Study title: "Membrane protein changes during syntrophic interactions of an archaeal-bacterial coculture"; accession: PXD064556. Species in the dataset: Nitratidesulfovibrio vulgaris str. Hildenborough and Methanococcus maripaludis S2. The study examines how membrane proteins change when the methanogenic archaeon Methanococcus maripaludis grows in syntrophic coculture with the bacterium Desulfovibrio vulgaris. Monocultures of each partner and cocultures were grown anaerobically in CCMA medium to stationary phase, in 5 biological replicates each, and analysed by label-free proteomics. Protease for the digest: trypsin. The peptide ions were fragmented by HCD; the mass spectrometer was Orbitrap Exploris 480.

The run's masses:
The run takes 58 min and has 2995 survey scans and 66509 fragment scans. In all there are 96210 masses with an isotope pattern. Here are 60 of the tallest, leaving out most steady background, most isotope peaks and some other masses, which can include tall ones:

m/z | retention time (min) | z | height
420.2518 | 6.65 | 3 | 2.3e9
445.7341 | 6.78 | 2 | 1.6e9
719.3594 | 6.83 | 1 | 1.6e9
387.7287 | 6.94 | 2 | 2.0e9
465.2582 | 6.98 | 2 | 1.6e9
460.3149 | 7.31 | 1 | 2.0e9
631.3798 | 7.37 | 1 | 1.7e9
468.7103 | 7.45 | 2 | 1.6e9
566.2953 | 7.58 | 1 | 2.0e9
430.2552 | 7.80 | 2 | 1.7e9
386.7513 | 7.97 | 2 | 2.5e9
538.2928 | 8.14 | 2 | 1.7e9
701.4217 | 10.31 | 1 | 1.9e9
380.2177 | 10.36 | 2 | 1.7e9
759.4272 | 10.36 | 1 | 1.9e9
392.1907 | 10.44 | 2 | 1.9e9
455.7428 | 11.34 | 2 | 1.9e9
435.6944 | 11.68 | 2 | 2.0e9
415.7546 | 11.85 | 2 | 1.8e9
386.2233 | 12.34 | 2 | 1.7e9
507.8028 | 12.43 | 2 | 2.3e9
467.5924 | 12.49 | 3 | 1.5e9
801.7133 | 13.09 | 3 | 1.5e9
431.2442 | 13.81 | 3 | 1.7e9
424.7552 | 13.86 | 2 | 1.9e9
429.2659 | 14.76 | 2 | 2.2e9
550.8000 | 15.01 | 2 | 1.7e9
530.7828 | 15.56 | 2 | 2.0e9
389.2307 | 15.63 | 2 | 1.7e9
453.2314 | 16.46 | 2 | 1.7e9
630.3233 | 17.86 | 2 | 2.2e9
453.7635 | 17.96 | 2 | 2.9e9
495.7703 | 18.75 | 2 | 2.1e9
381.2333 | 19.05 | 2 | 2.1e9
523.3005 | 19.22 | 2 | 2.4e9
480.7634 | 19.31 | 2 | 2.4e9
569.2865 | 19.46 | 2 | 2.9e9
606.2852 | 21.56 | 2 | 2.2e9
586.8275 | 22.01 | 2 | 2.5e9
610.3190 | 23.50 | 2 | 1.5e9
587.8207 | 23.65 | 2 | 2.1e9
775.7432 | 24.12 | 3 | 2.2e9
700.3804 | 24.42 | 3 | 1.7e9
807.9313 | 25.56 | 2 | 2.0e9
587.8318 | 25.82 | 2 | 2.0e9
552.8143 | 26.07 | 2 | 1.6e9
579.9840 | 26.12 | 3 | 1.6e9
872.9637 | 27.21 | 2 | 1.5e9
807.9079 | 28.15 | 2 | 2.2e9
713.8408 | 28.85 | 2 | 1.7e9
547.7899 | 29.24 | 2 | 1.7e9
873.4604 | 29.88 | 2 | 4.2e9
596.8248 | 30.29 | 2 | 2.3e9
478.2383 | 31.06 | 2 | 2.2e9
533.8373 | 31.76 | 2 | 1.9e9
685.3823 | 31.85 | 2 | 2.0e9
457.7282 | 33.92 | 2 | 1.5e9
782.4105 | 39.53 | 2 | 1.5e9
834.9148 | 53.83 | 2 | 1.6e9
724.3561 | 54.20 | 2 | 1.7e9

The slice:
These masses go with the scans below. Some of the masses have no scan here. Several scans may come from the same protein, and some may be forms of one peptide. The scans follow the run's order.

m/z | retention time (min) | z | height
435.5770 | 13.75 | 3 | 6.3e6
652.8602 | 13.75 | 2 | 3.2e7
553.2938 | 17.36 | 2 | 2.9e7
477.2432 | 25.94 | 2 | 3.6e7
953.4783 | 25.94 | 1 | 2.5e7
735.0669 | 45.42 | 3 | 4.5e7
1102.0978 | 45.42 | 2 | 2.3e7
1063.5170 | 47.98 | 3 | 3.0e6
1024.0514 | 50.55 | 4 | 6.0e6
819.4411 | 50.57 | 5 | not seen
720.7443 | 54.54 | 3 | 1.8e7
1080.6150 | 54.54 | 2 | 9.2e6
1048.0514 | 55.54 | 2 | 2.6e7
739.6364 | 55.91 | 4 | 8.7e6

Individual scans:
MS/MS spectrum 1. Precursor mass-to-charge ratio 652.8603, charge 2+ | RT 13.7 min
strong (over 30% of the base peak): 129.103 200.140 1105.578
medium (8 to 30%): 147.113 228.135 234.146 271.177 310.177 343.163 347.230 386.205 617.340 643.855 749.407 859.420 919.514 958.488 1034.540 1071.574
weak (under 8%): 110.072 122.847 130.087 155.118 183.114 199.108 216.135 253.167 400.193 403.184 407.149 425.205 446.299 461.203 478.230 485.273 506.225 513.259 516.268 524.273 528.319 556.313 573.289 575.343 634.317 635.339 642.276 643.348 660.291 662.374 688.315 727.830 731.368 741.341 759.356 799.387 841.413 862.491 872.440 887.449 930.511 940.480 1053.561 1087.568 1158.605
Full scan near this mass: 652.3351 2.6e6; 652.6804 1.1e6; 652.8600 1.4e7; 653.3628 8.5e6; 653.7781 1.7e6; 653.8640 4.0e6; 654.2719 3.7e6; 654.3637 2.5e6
Shortlist: {"AKADGLSSEVISK": "almost certain"}
Matched peaks:
y1-H2O+ 129.103
y1-NH3+ 130.087
y1+ 147.113
b2-NH3+ 183.114
b2+ 200.140
y2-H2O+ 216.135
y2+ 234.146
b3-H2O+ 253.167
b3+ 271.177
y3+ 347.230
b4+ 386.205
SSEV internal 403.184
y4+ 446.299
a6+ 528.319
b6+ 556.313
y5+ 575.343
y12++ 617.340
b7+ 643.348
prec-H2O++ 643.855
y6+ 662.374
y7+ 749.407
b9-H2O+ 841.413
b9+ 859.420
y8+ 862.491
y9+ 919.514
b10-H2O+ 940.480
b10+ 958.488
y10+ 1034.540
b11-H2O+ 1053.561
b11+ 1071.574
y11-H2O+ 1087.568
y11+ 1105.578
b12+ 1158.605

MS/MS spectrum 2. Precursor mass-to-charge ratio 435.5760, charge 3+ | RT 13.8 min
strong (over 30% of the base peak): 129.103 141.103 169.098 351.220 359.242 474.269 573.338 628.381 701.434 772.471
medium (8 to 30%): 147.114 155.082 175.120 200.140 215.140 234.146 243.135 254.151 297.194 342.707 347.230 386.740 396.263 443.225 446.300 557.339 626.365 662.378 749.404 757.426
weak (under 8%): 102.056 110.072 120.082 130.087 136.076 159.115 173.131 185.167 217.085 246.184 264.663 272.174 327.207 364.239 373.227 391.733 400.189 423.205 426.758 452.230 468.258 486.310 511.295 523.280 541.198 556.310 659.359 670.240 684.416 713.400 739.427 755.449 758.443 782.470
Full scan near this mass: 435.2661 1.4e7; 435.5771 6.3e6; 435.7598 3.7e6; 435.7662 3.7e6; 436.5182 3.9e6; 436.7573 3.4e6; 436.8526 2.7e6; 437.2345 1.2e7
The same neutral mass as scan 1, at another charge and at about the same time. Shared peaks include that scan's b2+, b6+, y1+, y2+, y3+, y4+, y6+ and y7+.
Shortlist: {"AKADGLSSEVISK": "highly likely"}
Matched peaks:
E immonium 102.056
y1-H2O+ 129.103
y1-NH3+ 130.087
y1+ 147.114
b2+ 200.140
y4-NH3++ 215.140
y2+ 234.146
b3-NH3+ 254.151
y3+ 347.230
b5+ 443.225
y4+ 446.300
b6+ 556.310
y6+ 662.378
y7+ 749.404

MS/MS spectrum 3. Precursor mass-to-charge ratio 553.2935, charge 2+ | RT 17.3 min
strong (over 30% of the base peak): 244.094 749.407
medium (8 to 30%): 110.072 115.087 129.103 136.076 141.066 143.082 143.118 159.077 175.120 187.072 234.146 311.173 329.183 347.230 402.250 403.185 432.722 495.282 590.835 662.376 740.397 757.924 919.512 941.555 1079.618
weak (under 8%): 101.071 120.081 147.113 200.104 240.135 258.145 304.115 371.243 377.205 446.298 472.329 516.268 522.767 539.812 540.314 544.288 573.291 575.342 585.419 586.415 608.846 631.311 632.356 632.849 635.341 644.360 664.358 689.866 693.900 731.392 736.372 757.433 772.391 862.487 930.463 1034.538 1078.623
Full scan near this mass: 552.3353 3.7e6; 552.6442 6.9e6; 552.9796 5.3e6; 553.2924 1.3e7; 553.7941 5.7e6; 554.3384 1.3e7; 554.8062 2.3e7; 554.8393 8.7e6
Relative to scan 1, the neutral mass is about 199.13 Da lighter. Shared peaks include that scan's y3+, y4+, y5+, y6+, y7+, y8+, y9+ and y10+. Shifted by that mass: scan 1's b4+ to 187.072 (b2+ here).
Shortlist: {"ADGLSSEVISK": "almost certain"}
Matched peaks:
y1-H2O+ 129.103
y1+ 147.113
a2+ 159.077
b2+ 187.072
y2+ 234.146
GLS-H2O internal 240.135
b3+ 244.094
GLS internal 258.145
SSE internal 304.115
y3+ 347.230
SSEV internal 403.185
y4+ 446.298
prec-H2O++ 544.288
y5+ 575.342
y6-H2O+ 644.360
y6+ 662.376
y7-H2O+ 731.392
y7+ 749.407
y8+ 862.487
y9+ 919.512
y10+ 1034.538
Likely interfering peptide: AAGAVAHHGNNALAILR, charge 3, m/z 552.64; its peaks: b2+ 143.082, y1+ 175.120, b3+ 200.104, y4+ 472.329, b9+ 772.391, y9+ 941.555

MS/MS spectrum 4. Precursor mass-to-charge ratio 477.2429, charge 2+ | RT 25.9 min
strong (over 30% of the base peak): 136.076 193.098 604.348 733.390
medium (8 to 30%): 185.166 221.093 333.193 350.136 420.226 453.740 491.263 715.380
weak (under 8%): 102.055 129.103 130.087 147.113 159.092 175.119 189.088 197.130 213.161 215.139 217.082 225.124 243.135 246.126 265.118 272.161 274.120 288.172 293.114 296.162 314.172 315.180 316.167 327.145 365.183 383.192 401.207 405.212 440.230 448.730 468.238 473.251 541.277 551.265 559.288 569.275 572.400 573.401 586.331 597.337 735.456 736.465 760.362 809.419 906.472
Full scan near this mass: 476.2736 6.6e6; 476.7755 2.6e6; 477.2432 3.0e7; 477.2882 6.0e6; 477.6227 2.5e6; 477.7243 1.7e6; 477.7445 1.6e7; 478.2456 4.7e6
Shortlist: {"GYELASWK": "almost certain"}
Matched peaks:
E immonium 102.055
y1-H2O+ 129.103
y1-NH3+ 130.087
Y immonium 136.076
y1+ 147.113
W immonium 159.092
a2+ 193.098
EL-CO internal 215.139
b2+ 221.093
EL-H2O internal 225.124
EL internal 243.135
SW-CO internal 246.126
YE-CO internal 265.118
LAS internal 272.161
SW internal 274.120
YE internal 293.114
ELA-H2O internal 296.162
ELA internal 314.172
y2-H2O+ 315.180
y2-NH3+ 316.167
y2+ 333.193
b3+ 350.136
ELAS internal 401.207
y3+ 420.226
y7++ 448.730
prec-H2O++ 468.238
y4-H2O+ 473.251
y4+ 491.263
y5+ 604.348
y6-H2O+ 715.380
y6+ 733.390

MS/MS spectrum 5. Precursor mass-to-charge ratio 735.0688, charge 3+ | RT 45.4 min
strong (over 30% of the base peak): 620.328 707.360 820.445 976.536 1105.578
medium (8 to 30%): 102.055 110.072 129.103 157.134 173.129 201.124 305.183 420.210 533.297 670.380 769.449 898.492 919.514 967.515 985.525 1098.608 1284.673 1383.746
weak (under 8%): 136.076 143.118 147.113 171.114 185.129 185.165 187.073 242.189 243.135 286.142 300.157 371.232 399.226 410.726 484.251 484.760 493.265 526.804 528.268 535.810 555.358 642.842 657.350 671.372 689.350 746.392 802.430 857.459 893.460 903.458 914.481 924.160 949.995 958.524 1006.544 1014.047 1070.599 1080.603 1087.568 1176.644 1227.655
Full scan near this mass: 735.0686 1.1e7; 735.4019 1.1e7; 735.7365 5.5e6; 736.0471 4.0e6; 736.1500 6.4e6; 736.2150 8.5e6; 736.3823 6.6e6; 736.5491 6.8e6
Shortlist: {"LKELADVESIEGVISSLDGTK": "almost certain"}
Matched peaks:
E immonium 102.055
y1-H2O+ 129.103
y1+ 147.113
LA-CO internal 157.134
SI-CO internal 173.129
LA internal 185.129
AD internal 187.073
SI internal 201.124
b2+ 242.189
EL internal 243.135
ADV internal 286.142
y3+ 305.183
b3+ 371.232
LADV internal 399.226
y8++ 410.726
y4+ 420.210
b9++ 493.265
y5+ 533.297
b5+ 555.358
y6+ 620.328
b12++ 642.842
b6+ 670.380
y7-H2O+ 689.350
y7+ 707.360
b7+ 769.449
y8-H2O+ 802.430
y8+ 820.445
b8+ 898.492
y9+ 919.514
y10-H2O+ 958.524
b9-H2O+ 967.515
y10+ 976.536
b9+ 985.525
b10-H2O+ 1080.603
y11-H2O+ 1087.568
b10+ 1098.608
y11+ 1105.578
b11+ 1227.655
b12+ 1284.673
b13+ 1383.746
Likely interfering peptide: VAEATLTDIKAALDSGAHGIIFPMIETR, charge 4, m/z 735.90; its peaks: b2+ 171.114, b3+ 300.157, y6+ 746.392, y7+ 893.460, b9+ 914.481, y8+ 1006.544, y10+ 1176.644

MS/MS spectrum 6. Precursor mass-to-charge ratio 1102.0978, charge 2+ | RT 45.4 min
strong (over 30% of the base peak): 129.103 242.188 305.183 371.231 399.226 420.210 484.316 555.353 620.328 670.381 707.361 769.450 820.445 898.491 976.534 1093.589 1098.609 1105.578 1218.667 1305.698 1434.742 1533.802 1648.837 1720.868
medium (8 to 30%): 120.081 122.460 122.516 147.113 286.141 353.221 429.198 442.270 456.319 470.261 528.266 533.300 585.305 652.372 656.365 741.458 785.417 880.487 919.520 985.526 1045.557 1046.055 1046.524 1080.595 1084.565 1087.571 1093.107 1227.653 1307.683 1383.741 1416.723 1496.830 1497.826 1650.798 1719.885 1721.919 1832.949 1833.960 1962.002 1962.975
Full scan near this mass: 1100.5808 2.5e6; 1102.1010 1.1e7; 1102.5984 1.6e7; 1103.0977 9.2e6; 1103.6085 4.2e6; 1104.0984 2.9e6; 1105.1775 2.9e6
Same neutral mass as scan 5, in a different charge state and at about the same time. Recurring here: that scan's y4+, y5+, y6+, y7+, y8+, y9+, y10+ and y11+.
Shortlist: {"LKELADVESIEGVISSLDGTK": "almost certain"}
Matched peaks:
y1-H2O+ 129.103
y1+ 147.113
b2+ 242.188
ADV internal 286.141
y3+ 305.183
b3-H2O+ 353.221
b3+ 371.231
LADV internal 399.226
y4+ 420.210
ELAD internal 429.198
KELA internal 442.270
a4+ 456.319
b4+ 484.316
y5+ 533.300
b5+ 555.353
y6+ 620.328
b6-H2O+ 652.372
b6+ 670.381
y7+ 707.361
a7+ 741.458
b7+ 769.450
y8+ 820.445
b8-H2O+ 880.487
b8+ 898.491
y9+ 919.520
y10+ 976.534
b9+ 985.526
y20++ 1045.557
y20++ isotope 1046.055
b10-H2O+ 1080.595
y11-H2O+ 1087.571
prec-NH3++ 1093.589
b10+ 1098.609
y11+ 1105.578
y12+ 1218.667
b11+ 1227.653
y13+ 1305.698
b13+ 1383.741
y14-H2O+ 1416.723
y14+ 1434.742
b14+ 1496.830
b14+ isotope 1497.826
y15+ 1533.802
y16+ 1648.837
y17+ 1719.885
y18+ 1832.949
y18+ isotope 1833.960
y19+ 1962.002

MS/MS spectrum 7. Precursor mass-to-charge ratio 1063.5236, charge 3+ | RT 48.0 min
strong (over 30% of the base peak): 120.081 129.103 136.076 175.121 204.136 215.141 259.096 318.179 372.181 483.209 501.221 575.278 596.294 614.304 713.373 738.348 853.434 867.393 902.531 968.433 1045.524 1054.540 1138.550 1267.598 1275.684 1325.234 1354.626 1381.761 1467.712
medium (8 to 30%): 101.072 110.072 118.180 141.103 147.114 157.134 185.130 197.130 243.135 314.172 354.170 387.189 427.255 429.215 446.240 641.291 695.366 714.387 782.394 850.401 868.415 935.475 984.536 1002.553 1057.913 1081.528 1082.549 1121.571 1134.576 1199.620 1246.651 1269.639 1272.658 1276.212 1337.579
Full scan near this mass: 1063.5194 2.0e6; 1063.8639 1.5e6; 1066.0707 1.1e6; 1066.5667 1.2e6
Shortlist: {"EIEEIVSALDGTGYSGVLSEGLTEYEQNGK selected as M+1": "almost certain"}
Matched peaks:
Q immonium 101.072
y1-H2O+ 129.103
Y immonium 136.076
y1+ 147.114
AL-CO internal 157.134
AL internal 185.130
y2+ 204.136
a2+ 215.141
b2+ 243.135
EE internal 259.096
y3+ 318.179
b3-H2O+ 354.170
b3+ 372.181
SALD internal 387.189
y4-NH3+ 429.215
y4+ 446.240
b4-H2O+ 483.209
b4+ 501.221
y5+ 575.278
b5-H2O+ 596.294
b5+ 614.304
b6-H2O+ 695.366
b6+ 713.373
y6+ 738.348
b7-H2O+ 782.394
b8-H2O+ 853.434
y7+ 867.393
y8+ 968.433
b9+ 984.536
y9+ 1081.528
y10+ 1138.550
y11+ 1267.598
y12-NH3+ 1337.579
y12+ 1354.626
y13+ 1467.712

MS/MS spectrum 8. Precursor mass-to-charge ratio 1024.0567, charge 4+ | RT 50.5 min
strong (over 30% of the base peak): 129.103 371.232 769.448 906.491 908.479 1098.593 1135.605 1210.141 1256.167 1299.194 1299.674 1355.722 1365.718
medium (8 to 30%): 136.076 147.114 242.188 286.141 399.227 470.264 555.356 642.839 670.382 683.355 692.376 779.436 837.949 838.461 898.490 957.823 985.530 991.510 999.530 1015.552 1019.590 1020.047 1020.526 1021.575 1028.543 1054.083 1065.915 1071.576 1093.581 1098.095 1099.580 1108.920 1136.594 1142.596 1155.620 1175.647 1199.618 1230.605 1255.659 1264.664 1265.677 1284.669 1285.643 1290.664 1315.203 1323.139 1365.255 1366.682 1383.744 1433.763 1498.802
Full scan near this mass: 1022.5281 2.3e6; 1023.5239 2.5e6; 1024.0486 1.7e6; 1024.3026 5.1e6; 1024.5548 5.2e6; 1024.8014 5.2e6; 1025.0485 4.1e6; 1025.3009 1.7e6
Relative to scan 5, this peptide measures about 1890.01 Da heavier. Recurring here: that scan's b7+, b8+, b9+, b10+, b12+, b12++, b13+ and y1+. Moved by the same mass, divided by the ion's charge: scan 5's y8++ to 1355.722 (y24++ here).
Shortlist: {"LKELADVESIEGVISSLDGTKYAPIVTENLEEFEKVK": "highly likely"}
Matched peaks:
y1-H2O+ 129.103
Y immonium 136.076
y1+ 147.114
b2+ 242.188
ADV internal 286.141
b3+ 371.232
LADV internal 399.227
b5+ 555.356
b12++ 642.839
b6+ 670.382
y11++ 683.355
b13++ 692.376
b7+ 769.448
y6+ 779.436
y14++ 837.949
b8+ 898.490
y7+ 908.479
b9+ 985.530
b20-H2O++ 1020.047
b20-NH3++ 1020.526
y8+ 1021.575
y29+++ 1065.915
y19++ 1098.095
b10+ 1098.593
y30+++ 1108.920
y9+ 1135.605
y20++ 1155.620
b23++ 1210.141
y22++ 1255.659
y22++ isotope 1256.167
y10+ 1264.664
b12+ 1284.669
y23-NH3++ 1290.664
y23++ 1299.194
b25++ 1315.203
y24++ 1355.722
b13-H2O+ 1365.718
b13+ 1383.744
y26++ 1433.763

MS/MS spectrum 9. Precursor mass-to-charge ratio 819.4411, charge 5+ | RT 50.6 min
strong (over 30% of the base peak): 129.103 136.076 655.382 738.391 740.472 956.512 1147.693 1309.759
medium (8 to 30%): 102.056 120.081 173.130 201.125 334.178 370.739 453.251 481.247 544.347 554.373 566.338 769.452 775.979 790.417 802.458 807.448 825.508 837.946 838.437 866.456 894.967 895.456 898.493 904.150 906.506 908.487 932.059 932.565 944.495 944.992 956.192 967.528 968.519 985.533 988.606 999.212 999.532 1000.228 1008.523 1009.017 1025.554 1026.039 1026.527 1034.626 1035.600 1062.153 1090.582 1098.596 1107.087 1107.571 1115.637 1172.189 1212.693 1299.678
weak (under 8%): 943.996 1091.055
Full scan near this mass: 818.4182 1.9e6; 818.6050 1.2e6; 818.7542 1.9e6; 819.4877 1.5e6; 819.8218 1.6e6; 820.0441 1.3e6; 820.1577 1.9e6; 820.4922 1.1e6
The same neutral mass as scan 8, in a different charge state and at about the same time. Recurring here: that scan's b7+, b8+, b9+, b10+, y7+ and y14++.
Shortlist: {"LKELADVESIEGVISSLDGTKYAPIVTENLEEFEKVK": "highly likely"}
Matched peaks:
E immonium 102.056
F immonium 120.081
y1-H2O+ 129.103
Y immonium 136.076
b7+ 769.452
y14++ 837.946
y23+++ 866.456
b8+ 898.493
y24+++ 904.150
y7+ 908.487
y26+++ 956.192
b9-H2O+ 967.528
b9-NH3+ 968.519
b9+ 985.533
y27+++ 999.212
b10+ 1098.596
Likely interfering peptide: IGYFLNVVKLPPDFIPVLVGQK, charge 3, m/z 819.49; its peaks: b3+ 334.178, b4+ 481.247, y5+ 544.347, y7+ 740.472, b7+ 807.448, b10+ 1147.693, y12+ 1309.759

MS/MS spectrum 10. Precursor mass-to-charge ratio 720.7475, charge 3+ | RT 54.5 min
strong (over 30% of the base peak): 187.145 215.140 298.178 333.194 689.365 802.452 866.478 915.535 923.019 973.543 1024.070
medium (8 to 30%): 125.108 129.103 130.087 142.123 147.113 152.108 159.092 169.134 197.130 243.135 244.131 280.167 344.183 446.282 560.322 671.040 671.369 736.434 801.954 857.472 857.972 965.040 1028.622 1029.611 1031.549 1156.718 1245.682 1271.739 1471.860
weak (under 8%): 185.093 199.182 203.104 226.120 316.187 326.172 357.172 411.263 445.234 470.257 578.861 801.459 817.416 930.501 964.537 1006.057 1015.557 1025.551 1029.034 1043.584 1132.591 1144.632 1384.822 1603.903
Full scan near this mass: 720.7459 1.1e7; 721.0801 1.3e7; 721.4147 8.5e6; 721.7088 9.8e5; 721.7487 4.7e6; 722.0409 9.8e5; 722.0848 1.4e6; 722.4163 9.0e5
Shortlist: {"LTTLEMSLDKLILENLWK": "highly likely"}
Matched peaks:
y1-H2O+ 129.103
y1-NH3+ 130.087
y1+ 147.113
W immonium 159.092
TT-H2O internal 185.093
a2+ 187.145
b2-H2O+ 197.130
TT internal 203.104
b2+ 215.140
LE internal 243.135
DK internal 244.131
b3-H2O+ 298.178
b3+ 316.187
TLE-H2O internal 326.172
y2+ 333.194
TLE internal 344.183
b4-H2O+ 411.263
TTLE internal 445.234
y3+ 446.282
y4+ 560.322
y9++ 578.861
b12-NH3++ 671.369
b6+ 689.365
b13++ 736.434
y13++ 801.954
y6+ 802.452
y14-H2O++ 857.472
b15++ 857.972
y14++ 866.478
y7+ 915.535
y15++ 923.019
y16-H2O++ 964.537
y16-NH3++ 965.040
y16++ 973.543
y17-NH3++ 1015.557
y17++ 1024.070
y8+ 1028.622
b10+ 1132.591
y9+ 1156.718
b11+ 1245.682
y10+ 1271.739
y11+ 1384.822
b13+ 1471.860

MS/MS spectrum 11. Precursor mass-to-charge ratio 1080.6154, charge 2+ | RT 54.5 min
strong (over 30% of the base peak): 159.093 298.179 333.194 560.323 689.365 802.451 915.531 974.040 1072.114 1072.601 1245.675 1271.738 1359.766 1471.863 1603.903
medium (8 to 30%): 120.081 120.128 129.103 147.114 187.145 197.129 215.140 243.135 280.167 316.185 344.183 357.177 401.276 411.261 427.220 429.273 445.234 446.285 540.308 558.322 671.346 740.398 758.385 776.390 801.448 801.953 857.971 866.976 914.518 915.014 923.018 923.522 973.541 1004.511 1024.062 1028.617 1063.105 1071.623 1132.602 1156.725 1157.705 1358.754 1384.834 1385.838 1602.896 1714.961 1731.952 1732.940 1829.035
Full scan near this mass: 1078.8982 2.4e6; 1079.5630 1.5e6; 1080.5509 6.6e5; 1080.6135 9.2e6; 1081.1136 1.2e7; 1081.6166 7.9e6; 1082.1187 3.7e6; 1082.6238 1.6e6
Same neutral mass as scan 10, at another charge and at about the same time. Recurring here: scan 10's y8+, y9+, y10+, y11+, y13++, y15++, y16++ and y17++.
Shortlist: {"LTTLEMSLDKLILENLWK": "almost certain"}
Matched peaks:
y1-H2O+ 129.103
y1+ 147.114
W immonium 159.093
a2+ 187.145
b2-H2O+ 197.129
b2+ 215.140
LE internal 243.135
b3-H2O+ 298.179
b3+ 316.185
y2+ 333.194
TLE internal 344.183
LEN internal 357.177
a4+ 401.276
b4-H2O+ 411.261
b4+ 429.273
TTLE internal 445.234
y3+ 446.285
b5-H2O+ 540.308
b5+ 558.322
y4+ 560.323
b6-H2O+ 671.346
b6+ 689.365
b7-H2O+ 758.385
b7+ 776.390
y13++ 801.953
y6+ 802.451
b15++ 857.971
b16++ 914.518
b16++ isotope 915.014
y7+ 915.531
y15++ 923.018
y15++ isotope 923.522
y16++ 973.541
y16++ isotope 974.040
b9+ 1004.511
y17++ 1024.062
y8+ 1028.617
prec-H2O++ 1071.623
prec-NH3++ 1072.114
b10+ 1132.602
y9+ 1156.725
b11+ 1245.675
y10+ 1271.738
b12+ 1358.754
b12+ isotope 1359.766
y11+ 1384.834
y11+ isotope 1385.838
b13+ 1471.863
y13+ 1602.896
y13+ isotope 1603.903
b15+ 1714.961
y14+ 1731.952
y14+ isotope 1732.940

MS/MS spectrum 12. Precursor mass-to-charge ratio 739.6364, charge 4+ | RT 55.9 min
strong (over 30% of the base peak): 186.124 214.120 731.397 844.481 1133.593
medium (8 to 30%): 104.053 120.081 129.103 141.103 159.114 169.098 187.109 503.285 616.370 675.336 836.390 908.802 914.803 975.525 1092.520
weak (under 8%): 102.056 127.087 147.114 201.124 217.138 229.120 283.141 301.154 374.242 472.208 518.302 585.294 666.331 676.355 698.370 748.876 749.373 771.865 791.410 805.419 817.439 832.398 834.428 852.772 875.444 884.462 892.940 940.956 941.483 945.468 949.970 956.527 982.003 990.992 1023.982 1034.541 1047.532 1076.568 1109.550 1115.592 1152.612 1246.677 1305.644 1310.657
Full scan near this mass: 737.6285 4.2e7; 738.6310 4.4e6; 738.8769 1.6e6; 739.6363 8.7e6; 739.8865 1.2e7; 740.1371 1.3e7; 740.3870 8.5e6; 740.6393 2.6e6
Shortlist: {"NVSVDGTEKDLFKEFIGTMIDIENLK": "almost certain"}
Matched peaks:
E immonium 102.056
M immonium 104.053
F immonium 120.081
y1-H2O+ 129.103
y1+ 147.114
VS-CO internal 159.114
VS-H2O internal 169.098
a2+ 186.124
VS internal 187.109
DL-CO internal 201.124
b2+ 214.120
DL internal 229.120
b3-H2O+ 283.141
b3+ 301.154
y3+ 374.242
DIEN internal 472.208
y4+ 503.285
LFKE internal 518.302
y5+ 616.370
y6+ 731.397
y14-NH3++ 817.439
y7+ 844.481
y22+++ 852.772
y24+++ 914.803
y8+ 975.525
b18-H2O++ 982.003
y9+ 1076.568
y10-H2O+ 1115.592
y10+ 1133.593
y11+ 1246.677
b12+ 1305.644

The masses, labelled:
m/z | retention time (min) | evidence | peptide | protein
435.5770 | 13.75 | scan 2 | AKADGLSSEVISK | atpC
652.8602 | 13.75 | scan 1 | AKADGLSSEVISK | atpC
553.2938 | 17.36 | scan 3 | ADGLSSEVISK | atpC
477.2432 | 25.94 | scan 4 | GYELASWK | atpC
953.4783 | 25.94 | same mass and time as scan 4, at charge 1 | GYELASWK | atpC
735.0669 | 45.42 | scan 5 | LKELADVESIEGVISSLDGTK | atpC
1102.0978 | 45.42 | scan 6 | LKELADVESIEGVISSLDGTK | atpC
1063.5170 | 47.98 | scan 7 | EIEEIVSALDGTGYSGVLSEGLTEYEQNGK selected as M+1 | atpC
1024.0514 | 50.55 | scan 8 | LKELADVESIEGVISSLDGTKYAPIVTENLEEFEKVK | atpC
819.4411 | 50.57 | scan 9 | LKELADVESIEGVISSLDGTKYAPIVTENLEEFEKVK | atpC
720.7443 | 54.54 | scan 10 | LTTLEMSLDKLILENLWK | atpC
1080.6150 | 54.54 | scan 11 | LTTLEMSLDKLILENLWK | atpC
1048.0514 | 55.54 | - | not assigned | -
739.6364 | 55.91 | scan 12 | NVSVDGTEKDLFKEFIGTMIDIENLK | atpC

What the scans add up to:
- Scans 1, 2, 3, 4, 5, 6, 7, 8, 9, 10, 11 and 12: 8 peptides of A-type ATP synthase subunit C (atpC, Q6LYE9, Methanococcus maripaludis). These scans cover residues 184-257, 262-274 and 280-324 of its 391 residues.